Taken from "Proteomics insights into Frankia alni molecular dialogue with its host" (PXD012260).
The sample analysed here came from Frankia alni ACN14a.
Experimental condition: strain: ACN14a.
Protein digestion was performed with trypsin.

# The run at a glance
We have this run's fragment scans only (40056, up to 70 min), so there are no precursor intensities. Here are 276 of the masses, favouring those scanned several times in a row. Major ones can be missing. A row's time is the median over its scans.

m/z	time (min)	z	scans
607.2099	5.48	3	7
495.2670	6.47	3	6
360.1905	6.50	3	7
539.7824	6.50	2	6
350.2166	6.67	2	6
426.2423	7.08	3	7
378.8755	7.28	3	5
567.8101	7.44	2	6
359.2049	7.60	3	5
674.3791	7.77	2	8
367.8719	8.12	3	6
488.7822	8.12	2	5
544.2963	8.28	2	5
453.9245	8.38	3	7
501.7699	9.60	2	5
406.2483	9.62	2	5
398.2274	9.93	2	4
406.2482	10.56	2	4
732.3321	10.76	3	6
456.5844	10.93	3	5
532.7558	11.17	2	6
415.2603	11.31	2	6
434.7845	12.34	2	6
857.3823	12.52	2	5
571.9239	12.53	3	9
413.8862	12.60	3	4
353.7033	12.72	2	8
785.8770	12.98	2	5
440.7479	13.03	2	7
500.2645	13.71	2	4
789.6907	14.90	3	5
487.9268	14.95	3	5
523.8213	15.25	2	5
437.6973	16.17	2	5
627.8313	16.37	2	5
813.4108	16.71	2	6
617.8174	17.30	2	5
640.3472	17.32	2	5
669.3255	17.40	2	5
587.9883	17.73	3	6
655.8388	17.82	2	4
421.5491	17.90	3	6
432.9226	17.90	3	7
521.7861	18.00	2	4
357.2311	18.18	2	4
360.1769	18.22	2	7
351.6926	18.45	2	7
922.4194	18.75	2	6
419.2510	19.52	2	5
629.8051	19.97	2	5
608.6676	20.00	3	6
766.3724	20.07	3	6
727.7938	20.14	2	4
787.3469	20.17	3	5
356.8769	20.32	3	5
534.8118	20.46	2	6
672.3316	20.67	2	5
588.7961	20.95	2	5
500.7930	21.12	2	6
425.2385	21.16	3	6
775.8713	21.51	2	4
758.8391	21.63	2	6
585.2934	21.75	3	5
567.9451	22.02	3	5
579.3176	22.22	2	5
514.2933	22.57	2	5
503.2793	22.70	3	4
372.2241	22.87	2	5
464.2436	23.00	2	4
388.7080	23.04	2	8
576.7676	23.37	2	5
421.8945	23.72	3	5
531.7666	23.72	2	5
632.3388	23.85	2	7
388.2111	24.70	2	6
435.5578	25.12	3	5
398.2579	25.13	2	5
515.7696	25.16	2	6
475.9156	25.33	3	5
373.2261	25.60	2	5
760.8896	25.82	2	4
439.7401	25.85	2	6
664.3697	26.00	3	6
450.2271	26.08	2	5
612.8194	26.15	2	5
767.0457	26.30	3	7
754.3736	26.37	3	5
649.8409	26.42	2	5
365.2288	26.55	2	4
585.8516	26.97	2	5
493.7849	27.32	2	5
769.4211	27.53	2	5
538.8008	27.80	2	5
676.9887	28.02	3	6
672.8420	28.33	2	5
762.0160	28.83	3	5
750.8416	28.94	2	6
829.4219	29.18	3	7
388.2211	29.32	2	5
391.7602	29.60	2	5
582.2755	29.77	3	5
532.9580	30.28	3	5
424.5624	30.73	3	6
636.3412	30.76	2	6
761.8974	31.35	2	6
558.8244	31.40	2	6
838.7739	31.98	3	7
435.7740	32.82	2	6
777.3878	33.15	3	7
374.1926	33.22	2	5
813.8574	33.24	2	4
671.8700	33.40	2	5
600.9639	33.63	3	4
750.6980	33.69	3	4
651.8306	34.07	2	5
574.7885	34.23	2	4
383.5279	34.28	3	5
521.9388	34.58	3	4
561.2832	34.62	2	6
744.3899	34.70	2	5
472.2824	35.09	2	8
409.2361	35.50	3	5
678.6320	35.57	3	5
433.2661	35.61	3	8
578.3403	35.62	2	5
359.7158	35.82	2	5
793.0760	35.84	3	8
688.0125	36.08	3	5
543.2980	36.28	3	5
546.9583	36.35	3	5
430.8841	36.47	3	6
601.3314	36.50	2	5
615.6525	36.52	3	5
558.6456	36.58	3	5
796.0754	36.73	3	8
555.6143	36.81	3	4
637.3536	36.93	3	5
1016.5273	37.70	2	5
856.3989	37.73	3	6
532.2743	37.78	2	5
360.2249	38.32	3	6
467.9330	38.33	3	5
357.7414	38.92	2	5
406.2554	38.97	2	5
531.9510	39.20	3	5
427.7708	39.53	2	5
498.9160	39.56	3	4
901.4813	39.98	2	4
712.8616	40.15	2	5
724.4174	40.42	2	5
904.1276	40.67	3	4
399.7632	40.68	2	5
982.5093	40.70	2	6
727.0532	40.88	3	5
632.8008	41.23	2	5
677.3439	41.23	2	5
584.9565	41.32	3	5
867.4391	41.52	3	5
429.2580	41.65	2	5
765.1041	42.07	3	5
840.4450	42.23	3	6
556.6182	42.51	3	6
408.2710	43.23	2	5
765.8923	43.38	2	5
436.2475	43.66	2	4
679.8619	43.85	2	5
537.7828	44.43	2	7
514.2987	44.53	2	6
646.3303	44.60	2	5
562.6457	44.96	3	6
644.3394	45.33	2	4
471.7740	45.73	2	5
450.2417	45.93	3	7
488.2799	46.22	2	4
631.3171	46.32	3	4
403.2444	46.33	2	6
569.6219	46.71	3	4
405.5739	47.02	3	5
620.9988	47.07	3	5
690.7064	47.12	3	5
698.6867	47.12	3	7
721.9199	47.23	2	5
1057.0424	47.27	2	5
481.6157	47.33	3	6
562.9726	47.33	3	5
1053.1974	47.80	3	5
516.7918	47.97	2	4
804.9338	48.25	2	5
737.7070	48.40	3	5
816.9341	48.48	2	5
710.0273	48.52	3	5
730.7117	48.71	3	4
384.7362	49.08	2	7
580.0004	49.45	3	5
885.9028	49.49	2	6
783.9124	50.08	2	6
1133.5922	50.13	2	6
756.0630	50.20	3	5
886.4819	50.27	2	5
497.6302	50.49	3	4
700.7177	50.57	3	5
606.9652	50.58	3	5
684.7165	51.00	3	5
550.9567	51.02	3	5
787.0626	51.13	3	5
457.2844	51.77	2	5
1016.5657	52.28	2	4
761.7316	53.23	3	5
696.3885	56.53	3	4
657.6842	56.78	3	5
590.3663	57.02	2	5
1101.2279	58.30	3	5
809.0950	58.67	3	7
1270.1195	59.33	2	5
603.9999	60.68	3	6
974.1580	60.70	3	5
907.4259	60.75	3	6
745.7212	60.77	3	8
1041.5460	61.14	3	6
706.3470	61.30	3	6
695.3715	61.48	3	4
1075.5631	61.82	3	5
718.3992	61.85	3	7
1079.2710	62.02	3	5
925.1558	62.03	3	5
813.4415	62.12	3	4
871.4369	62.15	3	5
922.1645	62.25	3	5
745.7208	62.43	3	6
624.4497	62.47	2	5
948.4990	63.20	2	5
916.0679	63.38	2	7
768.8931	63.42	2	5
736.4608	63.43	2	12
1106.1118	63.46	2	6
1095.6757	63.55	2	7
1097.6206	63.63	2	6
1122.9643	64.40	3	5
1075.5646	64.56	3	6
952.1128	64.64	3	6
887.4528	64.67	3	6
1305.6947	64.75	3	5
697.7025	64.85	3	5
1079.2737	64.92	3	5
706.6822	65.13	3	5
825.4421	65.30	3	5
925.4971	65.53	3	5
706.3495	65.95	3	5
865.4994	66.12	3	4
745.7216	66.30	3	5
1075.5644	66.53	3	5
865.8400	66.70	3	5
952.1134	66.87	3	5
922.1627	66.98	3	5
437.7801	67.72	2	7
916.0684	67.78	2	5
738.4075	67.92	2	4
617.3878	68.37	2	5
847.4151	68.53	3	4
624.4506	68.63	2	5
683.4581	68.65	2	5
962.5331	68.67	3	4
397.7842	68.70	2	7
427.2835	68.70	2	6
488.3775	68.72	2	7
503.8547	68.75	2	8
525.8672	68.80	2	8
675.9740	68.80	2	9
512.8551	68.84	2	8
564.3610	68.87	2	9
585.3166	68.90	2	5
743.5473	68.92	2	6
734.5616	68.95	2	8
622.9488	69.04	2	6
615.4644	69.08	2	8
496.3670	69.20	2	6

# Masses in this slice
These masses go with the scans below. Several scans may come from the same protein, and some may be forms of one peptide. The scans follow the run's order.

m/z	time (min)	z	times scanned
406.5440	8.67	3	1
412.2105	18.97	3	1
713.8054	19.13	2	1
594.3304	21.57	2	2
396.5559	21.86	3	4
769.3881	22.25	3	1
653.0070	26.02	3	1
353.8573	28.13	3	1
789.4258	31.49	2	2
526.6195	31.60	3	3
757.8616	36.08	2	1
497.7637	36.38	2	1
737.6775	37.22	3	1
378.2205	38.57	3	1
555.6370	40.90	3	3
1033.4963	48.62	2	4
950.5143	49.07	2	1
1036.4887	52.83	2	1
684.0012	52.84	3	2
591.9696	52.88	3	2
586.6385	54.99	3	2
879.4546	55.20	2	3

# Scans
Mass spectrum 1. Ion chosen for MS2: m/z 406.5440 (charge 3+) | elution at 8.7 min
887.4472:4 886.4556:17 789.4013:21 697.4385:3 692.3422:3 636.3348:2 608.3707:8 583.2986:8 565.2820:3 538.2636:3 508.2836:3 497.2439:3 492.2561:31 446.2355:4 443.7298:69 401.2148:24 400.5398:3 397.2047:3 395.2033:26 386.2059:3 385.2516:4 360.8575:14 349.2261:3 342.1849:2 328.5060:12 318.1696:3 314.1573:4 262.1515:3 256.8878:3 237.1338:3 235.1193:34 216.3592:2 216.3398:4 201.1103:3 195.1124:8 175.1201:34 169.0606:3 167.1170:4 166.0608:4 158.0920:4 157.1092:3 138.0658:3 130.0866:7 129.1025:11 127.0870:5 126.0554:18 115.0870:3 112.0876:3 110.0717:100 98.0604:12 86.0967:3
Best match: HPPPPGPHPER - 99%
Source protein: Swiss Army Knife protein DSP-PTPase phosphatase domain-containing protein (FRAAL1620, Q0RQA1)
Ion assignments:
- 110.07: imm H
- 112.09: imm R-NH3
- 157.11: y1-H2O
- 158.09: y1-NH3
- 167.12: internal PP-CO
- 175.12: y1
- 195.11: internal PP
- 201.11: y3++
- 235.12: b2
- 314.16: b3-H2O
- 318.17: y5++
- 328.51: y9+++
- 360.86: y10+++
- 395.20: y7++
- 400.54: precursor-H2O+++
- 401.21: y3
- 443.73: y8++
- 492.26: y9++
- 565.28: b6-H2O
- 583.30: b6
- 692.34: y6
- 789.40: y7
- 886.46: y8

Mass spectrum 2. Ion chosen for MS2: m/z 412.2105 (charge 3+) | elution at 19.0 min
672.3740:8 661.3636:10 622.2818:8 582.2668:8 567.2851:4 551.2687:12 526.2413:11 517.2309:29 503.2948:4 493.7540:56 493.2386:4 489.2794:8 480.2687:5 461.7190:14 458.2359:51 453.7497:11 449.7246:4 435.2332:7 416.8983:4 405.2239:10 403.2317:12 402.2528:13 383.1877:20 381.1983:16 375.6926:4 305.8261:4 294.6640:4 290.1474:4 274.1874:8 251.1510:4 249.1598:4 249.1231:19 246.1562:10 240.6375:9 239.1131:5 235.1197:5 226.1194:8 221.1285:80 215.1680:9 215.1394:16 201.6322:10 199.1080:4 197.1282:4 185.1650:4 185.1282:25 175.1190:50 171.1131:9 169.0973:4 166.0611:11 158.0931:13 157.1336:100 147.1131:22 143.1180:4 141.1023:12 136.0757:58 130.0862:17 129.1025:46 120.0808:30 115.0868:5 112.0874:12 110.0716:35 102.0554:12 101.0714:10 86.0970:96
Best match: TFAPTEADARR - 99%
Source protein: PASTA domain-containing protein (FRAAL6546, Q0RBL5)
Ion assignments:
- 102.06: imm E
- 112.09: imm R-NH3
- 120.08: imm F
- 158.09: y1-NH3
- 175.12: y1
- 201.63: y3++
- 221.13: a2
- 249.12: b2
- 294.66: y5++
- 305.83: y8+++
- 402.25: y3
- 449.72: y8-NH3++
- 458.24: y8++
- 493.75: y9++
- 567.29: y10++

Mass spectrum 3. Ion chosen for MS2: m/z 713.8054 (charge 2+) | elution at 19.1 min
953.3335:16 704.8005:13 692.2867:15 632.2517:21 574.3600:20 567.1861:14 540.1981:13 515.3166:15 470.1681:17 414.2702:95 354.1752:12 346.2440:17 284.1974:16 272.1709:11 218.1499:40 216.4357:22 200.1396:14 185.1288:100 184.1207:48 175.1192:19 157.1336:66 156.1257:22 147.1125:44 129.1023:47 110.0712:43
Best match: no peptide assigned

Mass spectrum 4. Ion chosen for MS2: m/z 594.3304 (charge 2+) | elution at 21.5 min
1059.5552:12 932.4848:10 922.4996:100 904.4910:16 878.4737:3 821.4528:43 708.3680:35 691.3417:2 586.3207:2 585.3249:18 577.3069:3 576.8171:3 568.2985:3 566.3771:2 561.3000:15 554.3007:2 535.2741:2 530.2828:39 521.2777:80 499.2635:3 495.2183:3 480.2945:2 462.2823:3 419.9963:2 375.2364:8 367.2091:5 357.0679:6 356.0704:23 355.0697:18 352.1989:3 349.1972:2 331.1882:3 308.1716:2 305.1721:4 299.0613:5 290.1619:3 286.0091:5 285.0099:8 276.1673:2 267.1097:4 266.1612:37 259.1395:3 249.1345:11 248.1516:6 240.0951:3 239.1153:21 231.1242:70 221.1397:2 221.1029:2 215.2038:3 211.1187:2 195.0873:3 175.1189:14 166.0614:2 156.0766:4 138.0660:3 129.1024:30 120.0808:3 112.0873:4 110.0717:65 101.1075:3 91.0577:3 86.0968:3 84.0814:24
Best match: KHTIFGEVTR - 99%
Source protein: Peptidyl-prolyl cis-trans isomerase (fkpA, Q0RB00)
Ion assignments:
- 84.08: imm K-NH3
- 86.10: imm L/I
- 101.11: a1
- 110.07: imm H
- 112.09: imm R-NH3
- 120.08: imm F
- 175.12: y1
- 211.12: internal HT-CO
- 221.10: internal HT-H2O
- 239.12: internal HT
- 248.15: b2-H2O
- 249.13: b2-NH3
- 259.14: y2-NH3
- 266.16: b2
- 276.17: y2
- 349.20: b3-H2O
- 352.20: internal HTI
- 367.21: b3
- 375.24: y3
- 462.28: b4-H2O
- 480.29: b4
- 499.26: internal HTIF
- 521.28: y9-H2O++
- 530.28: y9++
- 561.30: y5
- 585.32: precursor-H2O++
- 691.34: y6-NH3
- 708.37: y6
- 821.45: y7
- 904.49: y8-H2O
- 922.50: y8
- 1059.56: y9

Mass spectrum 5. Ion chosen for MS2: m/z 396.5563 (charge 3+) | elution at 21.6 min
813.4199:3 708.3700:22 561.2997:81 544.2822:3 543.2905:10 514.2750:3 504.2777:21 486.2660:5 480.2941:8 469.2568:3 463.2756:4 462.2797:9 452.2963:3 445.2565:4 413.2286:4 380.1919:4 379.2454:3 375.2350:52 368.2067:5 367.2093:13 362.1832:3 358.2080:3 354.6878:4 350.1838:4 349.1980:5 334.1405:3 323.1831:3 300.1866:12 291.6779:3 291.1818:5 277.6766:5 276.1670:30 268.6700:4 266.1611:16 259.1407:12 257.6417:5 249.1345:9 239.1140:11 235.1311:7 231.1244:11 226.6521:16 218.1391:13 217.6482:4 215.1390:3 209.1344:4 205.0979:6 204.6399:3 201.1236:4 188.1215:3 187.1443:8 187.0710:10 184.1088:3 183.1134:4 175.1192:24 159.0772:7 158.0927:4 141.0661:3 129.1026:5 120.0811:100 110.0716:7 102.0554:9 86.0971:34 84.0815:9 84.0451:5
The same neutral mass as scan 4, at another charge and at about the same time. The peaks in common include that scan's b2, b3, b4, y1, y2, y3, y5 and y6.
Best match: KHTIFGEVTR - 99%
Source protein: Peptidyl-prolyl cis-trans isomerase (fkpA, Q0RB00)
Ion assignments:
- 84.05: imm E-H2O
- 84.08: imm K-NH3
- 86.10: imm L/I
- 102.06: imm E
- 110.07: imm H
- 120.08: imm F
- 158.09: y1-NH3
- 159.08: internal GE-CO
- 175.12: y1
- 183.11: internal VT-H2O
- 184.11: b3++
- 187.07: internal GE
- 187.14: internal TI-CO
- 188.12: y3++
- 201.12: internal VT
- 205.10: internal FG
- 215.14: internal TI
- 239.11: internal HT
- 249.13: b2-NH3
- 259.14: y2-NH3
- 266.16: b2
- 276.17: y2
- 334.14: internal FGE
- 349.20: b3-H2O
- 350.18: b3-NH3
- 354.69: y6++
- 358.21: y3-NH3
- 367.21: b3
- 375.24: y3
- 452.30: a4
- 462.28: b4-H2O
- 480.29: b4
- 486.27: y4-H2O
- 504.28: y4
- 543.29: y5-H2O
- 561.30: y5
- 708.37: y6
- 813.42: b7

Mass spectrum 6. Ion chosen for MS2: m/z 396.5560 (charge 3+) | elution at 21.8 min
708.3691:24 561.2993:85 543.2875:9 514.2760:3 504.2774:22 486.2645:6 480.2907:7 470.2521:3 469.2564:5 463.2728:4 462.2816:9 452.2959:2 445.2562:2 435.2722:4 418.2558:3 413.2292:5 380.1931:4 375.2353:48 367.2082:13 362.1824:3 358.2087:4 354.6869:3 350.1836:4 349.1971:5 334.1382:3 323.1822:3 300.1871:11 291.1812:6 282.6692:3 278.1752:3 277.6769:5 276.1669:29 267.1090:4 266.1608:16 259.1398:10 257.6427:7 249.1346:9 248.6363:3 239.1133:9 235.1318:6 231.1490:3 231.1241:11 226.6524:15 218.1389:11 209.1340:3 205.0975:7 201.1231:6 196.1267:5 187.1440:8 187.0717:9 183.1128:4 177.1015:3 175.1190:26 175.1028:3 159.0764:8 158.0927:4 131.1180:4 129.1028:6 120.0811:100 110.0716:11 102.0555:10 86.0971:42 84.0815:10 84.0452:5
The same neutral mass as scan 4, in a different charge state and at about the same time. The peaks in common include scan 4's b2, b3, b4, y1, y2, y3, y5 and y6.
Best match: KHTIFGEVTR - 99%
Source protein: Peptidyl-prolyl cis-trans isomerase (fkpA, Q0RB00)
Ion assignments:
- 84.05: imm E-H2O
- 84.08: imm K-NH3
- 86.10: imm L/I
- 102.06: imm E
- 110.07: imm H
- 120.08: imm F
- 158.09: y1-NH3
- 159.08: internal GE-CO
- 175.10: b3-H2O++
- 175.12: y1
- 177.10: internal FG-CO
- 183.11: internal VT-H2O
- 187.07: internal GE
- 201.12: internal VT
- 205.10: internal FG
- 239.11: internal HT
- 249.13: b2-NH3
- 259.14: y2-NH3
- 266.16: b2
- 276.17: y2
- 334.14: internal FGE
- 349.20: b3-H2O
- 350.18: b3-NH3
- 354.69: y6++
- 358.21: y3-NH3
- 367.21: b3
- 375.24: y3
- 452.30: a4
- 462.28: b4-H2O
- 480.29: b4
- 486.26: y4-H2O
- 504.28: y4
- 543.29: y5-H2O
- 561.30: y5
- 708.37: y6

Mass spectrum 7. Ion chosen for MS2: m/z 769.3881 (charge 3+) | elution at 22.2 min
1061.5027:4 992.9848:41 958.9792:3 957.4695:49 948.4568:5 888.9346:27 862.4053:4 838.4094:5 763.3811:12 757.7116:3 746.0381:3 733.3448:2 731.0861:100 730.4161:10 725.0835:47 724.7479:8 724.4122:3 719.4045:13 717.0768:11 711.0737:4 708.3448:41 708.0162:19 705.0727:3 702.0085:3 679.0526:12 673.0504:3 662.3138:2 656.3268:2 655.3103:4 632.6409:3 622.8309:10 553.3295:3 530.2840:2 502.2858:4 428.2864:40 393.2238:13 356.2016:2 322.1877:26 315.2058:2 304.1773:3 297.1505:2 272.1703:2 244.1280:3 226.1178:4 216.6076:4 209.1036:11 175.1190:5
Best match: ALHAHTQTSDRIELAC[+57.0215]GGGVGR - 90%
Source protein: Swiss Army Knife protein DSP-PTPase phosphatase domain-containing protein (FRAAL1620, Q0RQA1)
Ion assignments:
- 175.12: y1
- 304.18: b3-H2O
- 322.19: b3
- 393.22: b4
- 502.29: a5
- 530.28: b5
- 622.83: y12++
- 662.31: y7
- 708.02: y20+++
- 708.34: y20+++ iso1
- 733.34: y8
- 763.38: precursor-H2O+++
- 838.41: y16++
- 888.93: y17++
- 948.46: y18-H2O++
- 957.47: y18++
- 992.98: y19++
- 1061.50: y20++

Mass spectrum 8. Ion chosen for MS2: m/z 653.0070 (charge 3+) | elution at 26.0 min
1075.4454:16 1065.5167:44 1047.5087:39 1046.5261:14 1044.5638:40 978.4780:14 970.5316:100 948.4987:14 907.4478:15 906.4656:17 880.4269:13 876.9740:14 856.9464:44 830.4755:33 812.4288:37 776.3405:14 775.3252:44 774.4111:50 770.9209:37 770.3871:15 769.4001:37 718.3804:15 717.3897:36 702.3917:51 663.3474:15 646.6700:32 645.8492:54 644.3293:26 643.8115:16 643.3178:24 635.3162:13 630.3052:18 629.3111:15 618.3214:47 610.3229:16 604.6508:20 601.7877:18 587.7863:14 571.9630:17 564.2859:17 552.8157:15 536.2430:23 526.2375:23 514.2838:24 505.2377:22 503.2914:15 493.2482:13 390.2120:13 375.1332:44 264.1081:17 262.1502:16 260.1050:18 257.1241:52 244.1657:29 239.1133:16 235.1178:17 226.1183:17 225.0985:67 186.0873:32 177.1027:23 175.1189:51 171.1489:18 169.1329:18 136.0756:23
Best match: GSVGDHLADRPAAGSPPVPR as its M+1 isotope - 90%
Source protein: AAA+ ATPase domain-containing protein (FRAAL0242, Q0RU25)
Ion assignments:
- 175.12: y1
- 226.12: b3-H2O
- 552.82: y11++
- 604.65: y18+++
- 643.81: b14-H2O++
- 645.85: y13++
- 646.67: precursor-H2O+++
- 702.39: y14++
- 770.92: y15++
- 856.95: y17++

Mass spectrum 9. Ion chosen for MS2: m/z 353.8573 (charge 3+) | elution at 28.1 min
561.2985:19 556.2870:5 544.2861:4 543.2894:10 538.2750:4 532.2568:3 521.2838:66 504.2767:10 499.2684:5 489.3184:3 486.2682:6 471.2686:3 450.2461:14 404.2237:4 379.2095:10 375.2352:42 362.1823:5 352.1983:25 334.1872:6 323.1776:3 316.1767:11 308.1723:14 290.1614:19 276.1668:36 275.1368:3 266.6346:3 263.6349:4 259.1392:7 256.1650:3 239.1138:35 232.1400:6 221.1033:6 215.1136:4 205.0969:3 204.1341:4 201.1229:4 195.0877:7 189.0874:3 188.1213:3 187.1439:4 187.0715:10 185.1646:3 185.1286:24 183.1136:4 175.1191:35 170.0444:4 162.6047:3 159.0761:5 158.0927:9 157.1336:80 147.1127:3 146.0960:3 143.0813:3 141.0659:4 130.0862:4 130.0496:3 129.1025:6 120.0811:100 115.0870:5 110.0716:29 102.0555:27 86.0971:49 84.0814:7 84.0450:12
Relative to scan 6, this peptide measures about 128.10 Da lighter. The peaks in common include that scan's y1, y2, y3, y4 and y5. Shifted by that mass: that scan's b3 to 239.11 (b2 here), b4 to 352.20 (b3 here).
Best match: HTIFGEVTR - 99%
Source protein: Peptidyl-prolyl cis-trans isomerase (fkpA, Q0RB00)
Ion assignments:
- 84.05: imm E-H2O
- 86.10: imm L/I
- 102.06: imm E
- 110.07: imm H
- 120.08: imm F
- 158.09: y1-NH3
- 159.08: internal GE-CO
- 175.12: y1
- 183.11: internal VT-H2O
- 187.07: internal GE
- 188.12: y3++
- 201.12: internal VT
- 205.10: internal FG
- 221.10: b2-H2O
- 239.11: b2
- 259.14: y2-NH3
- 276.17: y2
- 308.17: y8+++
- 334.19: b3-H2O
- 352.20: b3
- 375.24: y3
- 471.27: a4
- 486.27: y4-H2O
- 499.27: b4
- 504.28: y4
- 538.28: b5-H2O
- 543.29: y5-H2O
- 556.29: b5
- 561.30: y5

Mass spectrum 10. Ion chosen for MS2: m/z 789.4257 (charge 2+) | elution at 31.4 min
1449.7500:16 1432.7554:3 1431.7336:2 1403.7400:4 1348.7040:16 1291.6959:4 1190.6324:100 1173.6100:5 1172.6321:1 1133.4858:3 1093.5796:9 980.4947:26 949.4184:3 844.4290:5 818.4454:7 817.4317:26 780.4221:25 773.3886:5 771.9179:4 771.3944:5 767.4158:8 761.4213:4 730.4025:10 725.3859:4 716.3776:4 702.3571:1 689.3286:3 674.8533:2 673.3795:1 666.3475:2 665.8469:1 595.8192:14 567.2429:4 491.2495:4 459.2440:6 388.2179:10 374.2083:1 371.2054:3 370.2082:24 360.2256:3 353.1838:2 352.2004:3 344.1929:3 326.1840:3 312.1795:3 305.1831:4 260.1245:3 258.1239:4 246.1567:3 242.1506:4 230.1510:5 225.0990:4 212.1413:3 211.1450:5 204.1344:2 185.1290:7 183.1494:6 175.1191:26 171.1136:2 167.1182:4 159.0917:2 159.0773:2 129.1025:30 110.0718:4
Best match: KTGTPLYSGTIFHR - 99%
Source protein: Peptidyl-prolyl cis-trans isomerase (fkpA, Q0RB00)
Ion assignments:
- 110.07: imm H
- 159.08: internal TG
- 175.12: y1
- 183.15: internal PL-CO
- 211.15: internal PL
- 212.14: b2-H2O
- 230.15: b2
- 260.12: internal TGT
- 312.18: y2
- 360.23: a4
- 370.21: b4-H2O
- 374.21: internal PLY
- 388.22: b4
- 459.24: y3
- 595.82: y10++
- 665.85: y12-H2O++
- 666.35: y12-NH3++
- 673.38: y5
- 674.85: y12++
- 716.38: y13-H2O++
- 725.39: y13++
- 730.40: y6
- 761.42: b7
- 780.42: precursor-H2O++
- 817.43: y7
- 980.49: y8
- 1093.58: y9
- 1172.63: y10-H2O
- 1173.61: y10-NH3
- 1190.63: y10
- 1291.70: y11
- 1348.70: y12
- 1403.74: b13
- 1431.73: y13-H2O
- 1449.75: y13

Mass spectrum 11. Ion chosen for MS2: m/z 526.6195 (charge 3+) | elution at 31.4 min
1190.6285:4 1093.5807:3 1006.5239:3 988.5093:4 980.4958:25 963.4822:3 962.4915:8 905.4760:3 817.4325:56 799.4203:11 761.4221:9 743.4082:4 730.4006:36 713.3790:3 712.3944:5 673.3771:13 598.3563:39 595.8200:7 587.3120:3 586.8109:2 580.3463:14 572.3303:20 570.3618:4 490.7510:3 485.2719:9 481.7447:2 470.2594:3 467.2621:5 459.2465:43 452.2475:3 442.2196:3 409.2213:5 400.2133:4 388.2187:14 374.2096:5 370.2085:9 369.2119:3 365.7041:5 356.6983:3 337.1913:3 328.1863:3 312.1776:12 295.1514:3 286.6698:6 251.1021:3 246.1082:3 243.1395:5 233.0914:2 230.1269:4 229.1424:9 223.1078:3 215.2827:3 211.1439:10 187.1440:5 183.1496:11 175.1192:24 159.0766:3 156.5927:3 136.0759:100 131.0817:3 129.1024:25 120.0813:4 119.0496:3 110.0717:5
The same neutral mass as scan 10, at another charge and at about the same time. Shared peaks include that scan's y3, y5, y6, y7, y8, y9, y10 and y10++.
Best match: KTGTPLYSGTIFHR - 99%
Source protein: Peptidyl-prolyl cis-trans isomerase (fkpA, Q0RB00)
Ion assignments:
- 110.07: imm H
- 120.08: imm F
- 131.08: internal TG-CO
- 136.08: imm Y
- 156.59: y2++
- 159.08: internal TG
- 175.12: y1
- 183.15: internal PL-CO
- 211.14: internal PL
- 223.11: internal YS-CO
- 230.13: y3++
- 233.09: internal YS-H2O
- 243.14: b5++
- 246.11: internal SGT
- 251.10: internal YS
- 286.67: y4++
- 295.15: y2-NH3
- 312.18: y2
- 328.19: y5-H2O++
- 337.19: y5++
- 356.70: y6-H2O++
- 365.70: y6++
- 369.21: internal GTPL
- 370.21: b4-H2O
- 374.21: internal PLY
- 388.22: b4
- 400.21: y7-H2O++
- 409.22: y7++
- 442.22: y3-NH3
- 459.25: y3
- 467.26: b5-H2O
- 481.74: y8-H2O++
- 485.27: b5
- 490.75: y8++
- 570.36: a6
- 572.33: y4
- 580.35: b6-H2O
- 586.81: y10-H2O++
- 587.31: y10-NH3++
- 595.82: y10++
- 598.36: b6
- 673.38: y5
- 712.39: y6-H2O
- 713.38: y6-NH3
- 730.40: y6
- 743.41: b7-H2O
- 761.42: b7
- 799.42: y7-H2O
- 817.43: y7
- 905.48: b9
- 962.49: y8-H2O
- 980.50: y8
- 988.51: b10-H2O
- 1006.52: b10
- 1093.58: y9
- 1190.63: y10

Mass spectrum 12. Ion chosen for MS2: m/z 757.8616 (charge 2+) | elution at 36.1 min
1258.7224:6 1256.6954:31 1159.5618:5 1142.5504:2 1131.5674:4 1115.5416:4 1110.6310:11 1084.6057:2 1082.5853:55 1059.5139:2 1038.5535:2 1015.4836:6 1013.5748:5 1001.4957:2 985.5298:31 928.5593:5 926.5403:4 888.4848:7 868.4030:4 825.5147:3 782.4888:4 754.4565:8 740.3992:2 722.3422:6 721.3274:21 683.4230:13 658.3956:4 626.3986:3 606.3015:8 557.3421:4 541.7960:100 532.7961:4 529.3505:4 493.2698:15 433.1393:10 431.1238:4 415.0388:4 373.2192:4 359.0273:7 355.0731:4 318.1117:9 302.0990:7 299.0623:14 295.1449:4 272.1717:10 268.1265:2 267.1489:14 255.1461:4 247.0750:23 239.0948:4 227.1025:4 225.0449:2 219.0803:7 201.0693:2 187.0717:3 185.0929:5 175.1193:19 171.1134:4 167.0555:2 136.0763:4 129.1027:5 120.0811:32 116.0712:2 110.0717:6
Best match: MDADPPETTALTPR - 99%
Source protein: Dihydropteroate synthase (folP, Q0RCV2)
Ion assignments:
- 175.12: y1
- 187.07: internal DA
- 219.08: a2
- 227.10: internal PE
- 247.08: b2
- 255.15: y2-NH3
- 272.17: y2
- 302.10: internal DAD
- 318.11: b3
- 373.22: y3
- 433.14: b4
- 493.27: y9++
- 532.80: y10-H2O++
- 541.80: y10++
- 557.34: y5
- 658.40: y6
- 888.48: y8
- 985.53: y9
- 1082.59: y10

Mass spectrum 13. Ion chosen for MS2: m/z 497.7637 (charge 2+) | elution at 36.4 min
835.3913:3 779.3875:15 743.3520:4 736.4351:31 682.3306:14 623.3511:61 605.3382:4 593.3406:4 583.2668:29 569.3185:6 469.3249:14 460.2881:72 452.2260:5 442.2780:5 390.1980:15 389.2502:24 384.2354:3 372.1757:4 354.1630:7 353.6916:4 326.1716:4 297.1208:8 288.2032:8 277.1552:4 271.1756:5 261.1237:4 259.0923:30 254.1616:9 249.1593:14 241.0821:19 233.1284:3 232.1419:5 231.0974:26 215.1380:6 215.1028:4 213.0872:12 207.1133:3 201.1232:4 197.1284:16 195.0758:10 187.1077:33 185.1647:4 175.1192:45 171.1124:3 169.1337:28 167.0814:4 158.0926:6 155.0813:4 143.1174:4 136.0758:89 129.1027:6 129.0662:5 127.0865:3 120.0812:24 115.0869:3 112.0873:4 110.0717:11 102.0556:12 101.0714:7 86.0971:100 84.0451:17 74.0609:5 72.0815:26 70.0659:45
Best match: EELYATLR - 99%
Source protein: Peptidyl-prolyl cis-trans isomerase (fkpA, Q0RB00)
Ion assignments:
- 74.06: imm T
- 84.05: imm E-H2O
- 86.10: imm L/I
- 102.06: a1
- 112.09: imm R-NH3
- 136.08: imm Y
- 158.09: y1-NH3
- 175.12: y1
- 197.13: internal TL-H2O
- 215.14: internal TL
- 231.10: a2
- 241.08: b2-H2O
- 249.16: internal LY-CO
- 259.09: b2
- 271.18: y2-NH3
- 277.16: internal LY
- 288.20: y2
- 354.16: b3-H2O
- 372.18: b3
- 389.25: y3
- 442.28: y4-H2O
- 460.29: y4
- 605.34: y5-H2O
- 623.35: y5
- 736.44: y6

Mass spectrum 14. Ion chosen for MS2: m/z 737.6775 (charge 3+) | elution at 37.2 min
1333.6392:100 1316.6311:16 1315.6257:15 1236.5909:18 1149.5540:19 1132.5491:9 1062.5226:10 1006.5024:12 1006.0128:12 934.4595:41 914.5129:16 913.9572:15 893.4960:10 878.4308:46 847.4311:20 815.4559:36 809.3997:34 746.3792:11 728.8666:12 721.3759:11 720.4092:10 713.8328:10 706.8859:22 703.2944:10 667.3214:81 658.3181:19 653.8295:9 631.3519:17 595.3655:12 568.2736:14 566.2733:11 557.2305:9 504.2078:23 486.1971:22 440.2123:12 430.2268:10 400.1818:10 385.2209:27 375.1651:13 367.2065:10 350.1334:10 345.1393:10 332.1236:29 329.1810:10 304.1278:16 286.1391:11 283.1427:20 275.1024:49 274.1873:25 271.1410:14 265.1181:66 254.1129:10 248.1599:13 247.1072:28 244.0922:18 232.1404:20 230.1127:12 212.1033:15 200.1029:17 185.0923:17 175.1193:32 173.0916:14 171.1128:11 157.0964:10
Best match: EYGATADGLPSSQSTDFVHTK - 99%
Source protein: PASTA domain-containing protein (FRAAL6546, Q0RBL5)
Ion assignments:
- 157.10: internal PS-CO
- 171.11: internal GL
- 173.09: internal AT
- 185.09: internal PS
- 212.10: internal GAT-H2O
- 230.11: internal GAT
- 244.09: internal ADG
- 248.16: y2
- 265.12: a2
- 275.10: b2-H2O
- 286.14: internal DGL
- 332.12: b3-H2O
- 345.14: internal TADG
- 350.13: b3
- 367.21: y3-H2O
- 385.22: y3
- 400.18: internal PSSQ
- 504.21: b5-H2O
- 566.27: y10-H2O++
- 631.35: y5
- 658.32: y12-H2O++
- 667.32: y12++
- 746.38: y6
- 847.43: y7
- 934.46: y8
- 1062.52: y9
- 1149.55: y10
- 1236.59: y11
- 1315.63: y12-H2O
- 1316.63: y12-H2O iso1
- 1333.64: y12

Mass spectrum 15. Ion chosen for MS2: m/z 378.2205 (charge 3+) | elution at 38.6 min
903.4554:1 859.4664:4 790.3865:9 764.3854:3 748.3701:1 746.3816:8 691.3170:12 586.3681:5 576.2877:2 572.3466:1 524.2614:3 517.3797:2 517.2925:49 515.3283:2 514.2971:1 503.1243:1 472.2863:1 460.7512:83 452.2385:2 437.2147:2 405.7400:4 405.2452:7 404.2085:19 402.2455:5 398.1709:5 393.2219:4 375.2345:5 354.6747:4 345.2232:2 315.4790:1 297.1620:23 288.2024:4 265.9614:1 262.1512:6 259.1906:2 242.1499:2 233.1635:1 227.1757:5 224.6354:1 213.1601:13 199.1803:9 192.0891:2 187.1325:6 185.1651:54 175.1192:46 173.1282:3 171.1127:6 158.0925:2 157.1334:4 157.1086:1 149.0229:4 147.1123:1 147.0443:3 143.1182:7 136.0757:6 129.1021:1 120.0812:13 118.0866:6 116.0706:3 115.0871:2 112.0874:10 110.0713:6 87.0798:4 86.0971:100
Best match: VLLVDRFDR - 99%
Source protein: AAA+ ATPase domain-containing protein (FRAAL0242, Q0RU25)
Ion assignments:
- 86.10: imm L/I
- 112.09: imm R-NH3
- 120.08: imm F
- 157.11: y1-H2O
- 158.09: y1-NH3
- 175.12: y1
- 185.17: a2
- 199.18: internal LL-CO
- 213.16: b2
- 227.18: internal LL
- 297.16: y4++
- 354.67: y5++
- 404.21: y6++
- 437.21: y3
- 452.24: y7-NH3++
- 460.75: y7++
- 517.29: y8++
- 576.29: y4-NH3
- 691.32: y5-NH3
- 790.39: y6-NH3

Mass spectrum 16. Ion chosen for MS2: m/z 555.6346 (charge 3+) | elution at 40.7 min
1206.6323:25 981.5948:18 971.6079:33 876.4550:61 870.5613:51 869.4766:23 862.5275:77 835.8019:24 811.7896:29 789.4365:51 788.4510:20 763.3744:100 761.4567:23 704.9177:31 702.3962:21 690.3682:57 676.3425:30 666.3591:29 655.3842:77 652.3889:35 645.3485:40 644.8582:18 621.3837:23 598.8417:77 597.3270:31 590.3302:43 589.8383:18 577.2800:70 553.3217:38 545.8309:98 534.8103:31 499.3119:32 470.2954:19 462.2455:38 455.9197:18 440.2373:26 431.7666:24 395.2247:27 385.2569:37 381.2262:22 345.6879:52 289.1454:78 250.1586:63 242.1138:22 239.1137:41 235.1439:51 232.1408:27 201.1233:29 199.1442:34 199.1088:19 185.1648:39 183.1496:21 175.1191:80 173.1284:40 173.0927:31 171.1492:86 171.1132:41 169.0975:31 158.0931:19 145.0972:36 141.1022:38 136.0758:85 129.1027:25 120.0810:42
Best match: ARHPDLVISVDTWR - 99%
Source protein: Dihydropteroate synthase (folP, Q0RCV2)
Ion assignments:
- 158.09: y1-NH3
- 175.12: y1
- 289.15: b5++
- 345.69: b6++
- 395.22: b7++
- 462.25: y3
- 577.28: b5
- 676.34: y5
- 690.37: b6
- 763.37: y6
- 789.44: b7
- 876.46: y7

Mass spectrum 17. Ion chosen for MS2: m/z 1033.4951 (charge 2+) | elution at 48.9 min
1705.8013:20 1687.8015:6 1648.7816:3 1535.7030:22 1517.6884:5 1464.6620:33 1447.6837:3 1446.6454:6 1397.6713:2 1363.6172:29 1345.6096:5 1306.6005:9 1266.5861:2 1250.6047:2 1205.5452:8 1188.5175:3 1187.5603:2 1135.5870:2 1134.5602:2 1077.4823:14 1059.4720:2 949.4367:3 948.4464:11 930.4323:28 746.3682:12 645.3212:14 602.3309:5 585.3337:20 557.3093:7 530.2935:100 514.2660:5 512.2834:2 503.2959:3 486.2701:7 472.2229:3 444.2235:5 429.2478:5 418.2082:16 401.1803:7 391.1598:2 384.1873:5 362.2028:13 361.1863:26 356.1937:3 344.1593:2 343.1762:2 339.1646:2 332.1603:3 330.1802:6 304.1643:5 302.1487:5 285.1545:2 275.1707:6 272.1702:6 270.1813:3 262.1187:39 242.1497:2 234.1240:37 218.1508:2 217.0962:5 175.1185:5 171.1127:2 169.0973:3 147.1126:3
Best match: NFVGLATGTQEW[+15.9949]TDPASGAK - 75%
Source protein: Peptidyl-prolyl cis-trans isomerase (fkpA, Q0RB00), if the peptide is right
Ion assignments:
- 147.11: y1
- 169.10: internal PA
- 171.11: internal GL
- 218.15: y2
- 234.12: a2
- 242.15: internal GLA
- 262.12: b2
- 270.18: internal VGL
- 275.17: y3
- 304.16: internal FVG
- 343.18: b3-H2O
- 344.16: b3-NH3
- 361.19: b3
- 362.20: y4
- 384.19: internal PASGA
- 401.18: b4-NH3
- 418.21: b4
- 512.28: y6-H2O
- 514.27: b5-NH3
- 530.29: y6
- 602.33: b6
- 645.32: y7
- 746.37: y8
- 930.43: y9-H2O
- 948.45: y9
- 1059.47: y10-H2O
- 1077.48: y10
- 1188.52: y11-NH3
- 1205.55: y11
- 1306.60: y12
- 1345.61: y13-H2O
- 1363.62: y13
- 1446.65: y14-H2O
- 1464.66: y14
- 1517.69: y15-H2O
- 1535.70: y15
- 1648.78: y16
- 1687.80: y17-H2O
- 1705.80: y17

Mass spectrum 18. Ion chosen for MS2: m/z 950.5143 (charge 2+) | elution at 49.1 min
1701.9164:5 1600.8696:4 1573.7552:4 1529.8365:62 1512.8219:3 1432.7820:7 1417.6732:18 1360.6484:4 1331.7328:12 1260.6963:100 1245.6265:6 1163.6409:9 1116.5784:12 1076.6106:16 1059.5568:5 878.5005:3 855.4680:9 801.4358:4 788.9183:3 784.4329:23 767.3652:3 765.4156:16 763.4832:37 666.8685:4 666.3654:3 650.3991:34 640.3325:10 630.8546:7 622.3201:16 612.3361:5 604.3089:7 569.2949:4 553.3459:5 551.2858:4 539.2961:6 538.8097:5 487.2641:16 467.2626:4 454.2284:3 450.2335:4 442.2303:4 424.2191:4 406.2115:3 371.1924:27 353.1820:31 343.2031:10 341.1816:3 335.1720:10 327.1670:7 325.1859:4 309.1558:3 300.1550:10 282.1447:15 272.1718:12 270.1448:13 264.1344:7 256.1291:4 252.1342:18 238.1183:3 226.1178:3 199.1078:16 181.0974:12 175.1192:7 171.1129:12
Best match: TPTAPTAPSPTDLPPLAPR - 99%
Source protein: Dihydropteroate synthase (folP, Q0RCV2)
Ion assignments:
- 171.11: a2
- 175.12: y1
- 181.10: b2-H2O
- 199.11: b2
- 238.12: internal APS-H2O
- 252.13: internal PTA-H2O
- 256.13: internal APS
- 270.14: internal PTA
- 272.17: y2
- 282.14: b3-H2O
- 300.16: b3
- 341.18: internal APTA
- 353.18: b4-H2O
- 371.19: b4
- 450.23: b5-H2O
- 454.23: internal PTAPS
- 538.81: y10++
- 551.29: b6-H2O
- 553.35: y5
- 569.29: b6
- 612.34: a7
- 622.32: b7-H2O
- 630.85: y12++
- 640.33: b7
- 650.40: y6
- 666.37: y13++
- 666.87: y13++ iso1
- 763.48: y7
- 765.42: y15++
- 1076.61: y10
- 1163.64: y11
- 1260.70: y12
- 1331.73: y13
- 1432.78: y14
- 1529.84: y15
- 1600.87: y16
- 1701.92: y17
Probably co-isolated: GLGTGVGDEGGFAPSLPTNR [z=2] - y4 487.26, y7 784.43, y8 855.47, y10 1059.56, y11 1116.58, y12 1245.63, y13 1360.65, y14 1417.67, y16 1573.76

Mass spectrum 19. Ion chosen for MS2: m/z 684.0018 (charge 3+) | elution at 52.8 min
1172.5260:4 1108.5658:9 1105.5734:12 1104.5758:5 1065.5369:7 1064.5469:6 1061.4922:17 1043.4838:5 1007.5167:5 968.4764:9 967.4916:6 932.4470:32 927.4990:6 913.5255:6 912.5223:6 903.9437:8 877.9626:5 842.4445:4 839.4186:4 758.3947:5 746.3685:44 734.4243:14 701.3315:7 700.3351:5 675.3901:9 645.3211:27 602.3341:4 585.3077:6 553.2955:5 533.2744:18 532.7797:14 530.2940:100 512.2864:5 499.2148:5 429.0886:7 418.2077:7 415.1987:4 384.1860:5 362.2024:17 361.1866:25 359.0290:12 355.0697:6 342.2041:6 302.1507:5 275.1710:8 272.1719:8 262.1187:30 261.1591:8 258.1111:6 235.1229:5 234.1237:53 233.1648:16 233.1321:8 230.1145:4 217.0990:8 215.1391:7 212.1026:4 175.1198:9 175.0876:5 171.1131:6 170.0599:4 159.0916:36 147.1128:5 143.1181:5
Best match: NFVGLATGTQEWTDPASGAK - 99%
Source protein: Peptidyl-prolyl cis-trans isomerase (fkpA, Q0RB00)
Ion assignments:
- 143.12: internal GL-CO
- 147.11: y1
- 159.09: imm W
- 171.11: internal GL
- 212.10: internal TQ-H2O
- 230.11: internal TQ
- 234.12: a2
- 258.11: internal QE
- 262.12: b2
- 275.17: y3
- 361.19: b3
- 362.20: y4
- 384.19: internal PASGA
- 418.21: b4
- 512.29: y6-H2O
- 530.29: y6
- 585.31: b6-NH3
- 602.33: b6
- 645.32: y7
- 746.37: y8
- 932.45: y9
- 968.48: y19++
- 1043.48: y10-H2O
- 1061.49: y10
- 1172.53: y11-NH3

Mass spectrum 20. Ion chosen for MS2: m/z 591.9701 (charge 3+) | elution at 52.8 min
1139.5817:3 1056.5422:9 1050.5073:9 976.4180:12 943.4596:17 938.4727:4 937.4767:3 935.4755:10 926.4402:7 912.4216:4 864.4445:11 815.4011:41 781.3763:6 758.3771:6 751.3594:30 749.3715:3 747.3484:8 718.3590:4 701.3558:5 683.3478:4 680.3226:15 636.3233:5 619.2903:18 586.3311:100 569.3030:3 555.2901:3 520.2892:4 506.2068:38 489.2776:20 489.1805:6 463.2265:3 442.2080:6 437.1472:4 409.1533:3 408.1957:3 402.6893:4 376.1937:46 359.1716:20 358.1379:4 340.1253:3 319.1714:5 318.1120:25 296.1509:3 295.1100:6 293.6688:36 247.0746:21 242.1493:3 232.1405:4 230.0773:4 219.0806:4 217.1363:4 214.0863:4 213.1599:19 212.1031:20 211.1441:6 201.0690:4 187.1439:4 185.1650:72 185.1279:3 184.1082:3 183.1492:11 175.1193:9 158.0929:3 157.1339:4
Best match: VIPNFM[+15.9949]IQGGDPLGSGR - 99%
Source protein: Peptidyl-prolyl cis-trans isomerase (fkpA, Q0RB00)
Ion assignments:
- 158.09: y1-NH3
- 175.12: y1
- 183.15: internal IP-CO
- 184.11: internal PN-CO
- 185.17: a2
- 211.14: internal IP
- 212.10: internal PN
- 213.16: b2
- 230.08: internal GGD
- 232.14: y2
- 242.15: internal IQ
- 293.67: y6++
- 295.11: internal FM[+15.9949]
- 319.17: y3
- 358.14: internal QGGD
- 359.17: y4-NH3
- 376.19: y4
- 408.20: internal FM[+15.9949]I
- 409.15: internal NFM[+15.9949]
- 463.23: y10-H2O++
- 489.28: y5
- 506.21: internal PNFM[+15.9949]
- 569.30: y6-NH3
- 586.33: y6
- 619.29: internal PNFM[+15.9949]I
- 683.35: y7-H2O
- 701.36: y7
- 718.36: b6
- 747.35: internal PNFM[+15.9949]IQ
- 749.37: y15-CH4SO++
- 758.38: y8
- 781.38: y15++
- 815.40: y9
- 926.44: y10-NH3
- 943.46: y10
- 1056.54: y11
- 1139.58: y12-CH4SO

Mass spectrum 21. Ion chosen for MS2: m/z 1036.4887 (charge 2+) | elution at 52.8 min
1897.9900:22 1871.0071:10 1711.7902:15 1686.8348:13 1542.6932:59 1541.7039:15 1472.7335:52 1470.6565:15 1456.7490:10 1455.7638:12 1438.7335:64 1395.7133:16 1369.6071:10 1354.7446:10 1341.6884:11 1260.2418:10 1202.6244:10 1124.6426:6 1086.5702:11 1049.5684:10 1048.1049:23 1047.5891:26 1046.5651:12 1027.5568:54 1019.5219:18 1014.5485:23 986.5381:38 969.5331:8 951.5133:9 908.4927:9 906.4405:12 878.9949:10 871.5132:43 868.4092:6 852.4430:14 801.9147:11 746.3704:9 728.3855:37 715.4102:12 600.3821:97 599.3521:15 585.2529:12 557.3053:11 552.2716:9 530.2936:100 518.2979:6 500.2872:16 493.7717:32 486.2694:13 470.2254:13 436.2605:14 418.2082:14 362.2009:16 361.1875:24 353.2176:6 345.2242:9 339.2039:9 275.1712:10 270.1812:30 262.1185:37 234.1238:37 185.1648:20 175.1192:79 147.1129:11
Relative to scan 19, this peptide measures about 21.98 Da heavier. Recurring here: that scan's b2, b3, b4, y1, y3, y4, y6 and y8.
Best match: NFVGLATGTQEWTDPASGAK plus a sodium ion in place of a proton (+21.982 Da), site not determined - 90%
Source protein: Peptidyl-prolyl cis-trans isomerase (fkpA, Q0RB00)
Ion assignments:
- 147.11: y1
- 234.12: a2
- 262.12: b2
- 270.18: internal VGL
- 275.17: y3
- 361.19: b3
- 362.20: y4
- 418.21: b4
- 530.29: y6
- 746.37: y8
- 1369.61: y13
- 1470.66: y14
- 1542.69: b14
- 1711.79: y17

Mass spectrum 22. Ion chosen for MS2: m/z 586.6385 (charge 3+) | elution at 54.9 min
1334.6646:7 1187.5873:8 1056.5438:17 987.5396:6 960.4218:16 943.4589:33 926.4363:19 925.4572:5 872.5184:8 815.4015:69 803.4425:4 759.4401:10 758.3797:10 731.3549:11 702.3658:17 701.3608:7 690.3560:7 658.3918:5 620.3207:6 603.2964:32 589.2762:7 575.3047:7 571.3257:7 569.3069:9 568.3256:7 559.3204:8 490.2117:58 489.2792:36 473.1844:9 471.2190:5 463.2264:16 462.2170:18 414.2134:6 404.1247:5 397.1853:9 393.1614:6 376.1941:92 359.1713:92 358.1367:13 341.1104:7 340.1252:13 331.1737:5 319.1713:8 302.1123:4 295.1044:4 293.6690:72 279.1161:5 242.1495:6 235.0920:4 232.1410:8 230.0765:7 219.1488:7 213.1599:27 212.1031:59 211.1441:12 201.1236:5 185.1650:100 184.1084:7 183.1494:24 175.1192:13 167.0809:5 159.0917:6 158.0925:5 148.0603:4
Against scan 20, this peptide measures about 15.99 Da lighter. Recurring here: scan 20's y4, y5, y6++, y7, y8, y9, y10 and y11. Moved by the same mass: that scan's b6 to 702.37.
Best match: VIPNFMIQGGDPLGSGR - 99%
Source protein: Peptidyl-prolyl cis-trans isomerase (fkpA, Q0RB00)
Ion assignments:
- 158.09: y1-NH3
- 175.12: y1
- 183.15: internal IP-CO
- 184.11: internal PN-CO
- 185.17: a2
- 211.14: internal IP
- 212.10: internal PN
- 213.16: b2
- 230.08: internal GGD
- 232.14: y2
- 242.15: internal IQ
- 279.12: internal FM
- 293.67: y6++
- 319.17: y3
- 358.14: internal QGGD
- 359.17: y4-NH3
- 376.19: y4
- 393.16: internal NFM
- 463.23: y10-H2O++
- 489.28: y5
- 490.21: internal PNFM
- 568.33: y6-H2O
- 569.31: y6-NH3
- 571.33: b5
- 603.30: internal PNFMI
- 701.36: y7
- 702.37: b6
- 731.35: internal PNFMIQ
- 758.38: y8
- 815.40: y9
- 925.46: y10-H2O
- 926.44: y10-NH3
- 943.46: y10
- 1056.54: y11
- 1187.59: y12
- 1334.66: y13
Probably co-isolated: WDLTVAELAR [z=2] - b2 302.11, y5 559.32, y6 658.39, y7 759.44, y8 872.52

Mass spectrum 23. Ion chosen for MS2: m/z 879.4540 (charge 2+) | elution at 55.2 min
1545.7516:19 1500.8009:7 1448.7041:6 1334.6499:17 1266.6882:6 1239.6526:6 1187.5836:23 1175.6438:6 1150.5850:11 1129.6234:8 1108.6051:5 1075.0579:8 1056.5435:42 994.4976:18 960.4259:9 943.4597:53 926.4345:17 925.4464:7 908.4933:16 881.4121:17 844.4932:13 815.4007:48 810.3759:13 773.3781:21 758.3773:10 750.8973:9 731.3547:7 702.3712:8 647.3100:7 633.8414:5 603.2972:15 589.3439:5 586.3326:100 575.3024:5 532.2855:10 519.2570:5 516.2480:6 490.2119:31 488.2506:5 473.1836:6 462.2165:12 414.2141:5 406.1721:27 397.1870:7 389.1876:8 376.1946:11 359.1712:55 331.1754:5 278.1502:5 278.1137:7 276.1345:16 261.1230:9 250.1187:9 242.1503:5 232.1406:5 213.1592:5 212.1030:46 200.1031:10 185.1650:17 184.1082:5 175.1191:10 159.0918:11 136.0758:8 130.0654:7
The same neutral mass as scan 22, at another charge and at about the same time. The peaks in common include that scan's y2, y4, y8, y9, y10, y11, y12 and y13.
Best match: VIPNFMIQGGDPLGSGR - 99%
Source protein: Peptidyl-prolyl cis-trans isomerase (fkpA, Q0RB00)
Ion assignments:
- 175.12: y1
- 184.11: internal PN-CO
- 185.17: a2
- 212.10: internal PN
- 213.16: b2
- 232.14: y2
- 242.15: internal IQ
- 359.17: y4-NH3
- 376.19: y4
- 490.21: internal PNFM
- 586.33: y6
- 603.30: internal PNFMI
- 702.37: b6
- 731.35: internal PNFMIQ
- 758.38: y8
- 773.38: y15++
- 815.40: y9
- 925.45: y10-H2O
- 926.43: y10-NH3
- 943.46: y10
- 1056.54: y11
- 1187.58: y12
- 1334.65: y13
- 1448.70: y14
- 1545.75: y15
Probably co-isolated: AQLNAATTTVQGSGWGVLAYDATGQR [z=3] - b2 200.10, y5 532.29, y6 647.31, y7 810.38, y8 881.41, y9 994.50, y11 1150.59

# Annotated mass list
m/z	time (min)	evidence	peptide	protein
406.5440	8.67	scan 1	HPPPPGPHPER	Swiss Army Knife protein DSP-PTPase phosphatase domain-containing protein (Q0RQA1)
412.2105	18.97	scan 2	TFAPTEADARR	PASTA domain-containing protein (Q0RBL5)
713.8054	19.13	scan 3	unlabelled	-
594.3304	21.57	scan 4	KHTIFGEVTR	fkpA
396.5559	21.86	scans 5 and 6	KHTIFGEVTR	fkpA
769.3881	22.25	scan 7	ALHAHTQTSDRIELAC[+57.0215]GGGVGR	Swiss Army Knife protein DSP-PTPase phosphatase domain-containing protein (Q0RQA1)
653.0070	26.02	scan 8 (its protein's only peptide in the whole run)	GSVGDHLADRPAAGSPPVPR as its M+1 isotope	AAA+ ATPase domain-containing protein (Q0RU25) (rests on one peptide)
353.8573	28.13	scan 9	HTIFGEVTR	fkpA
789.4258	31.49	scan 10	KTGTPLYSGTIFHR	fkpA
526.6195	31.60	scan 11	KTGTPLYSGTIFHR	fkpA
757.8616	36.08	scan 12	MDADPPETTALTPR	folP
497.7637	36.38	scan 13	EELYATLR	fkpA
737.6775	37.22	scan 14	EYGATADGLPSSQSTDFVHTK	PASTA domain-containing protein (Q0RBL5)
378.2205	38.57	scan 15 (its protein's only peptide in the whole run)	VLLVDRFDR	AAA+ ATPase domain-containing protein (Q0RU25) (rests on one peptide)
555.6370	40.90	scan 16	ARHPDLVISVDTWR	folP
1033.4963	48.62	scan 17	NFVGLATGTQEW[+15.9949]TDPASGAK (uncertain)	fkpA, if the peptide is right
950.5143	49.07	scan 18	TPTAPTAPSPTDLPPLAPR	folP
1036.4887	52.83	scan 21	NFVGLATGTQEWTDPASGAK plus a sodium ion in place of a proton (+21.982 Da), site not determined	fkpA
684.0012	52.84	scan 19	NFVGLATGTQEWTDPASGAK	fkpA
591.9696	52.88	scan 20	VIPNFM[+15.9949]IQGGDPLGSGR	fkpA
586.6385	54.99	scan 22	VIPNFMIQGGDPLGSGR	fkpA
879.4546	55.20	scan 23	VIPNFMIQGGDPLGSGR	fkpA

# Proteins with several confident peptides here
- Scans 1 and 7: 2 peptides of Swiss Army Knife protein DSP-PTPase phosphatase domain-containing protein (FRAAL1620, Q0RQA1). These scans cover residues 156-166 and 210-231 of its 278 residues.
- Scans 2 and 14: 2 peptides of PASTA domain-containing protein (FRAAL6546, Q0RBL5). These scans cover residues 397-407 and 464-484 of its 912 residues.
- Scans 4, 5, 6, 9, 10, 11, 13, 19, 20, 21, 22 and 23: 6 peptides of Peptidyl-prolyl cis-trans isomerase (fkpA, Q0RB00). These scans cover residues 3-10, 31-81 and 131-140 of its 175 residues. Scan 17 may belong here too.
- Scans 8 and 15: 2 peptides of AAA+ ATPase domain-containing protein (FRAAL0242, Q0RU25). These scans cover residues 166-185 and 204-212 of its 378 residues.
- Scans 12, 16 and 18: 3 peptides of Dihydropteroate synthase (folP, Q0RCV2). These scans cover residues 1-33 and 120-133 of its 321 residues.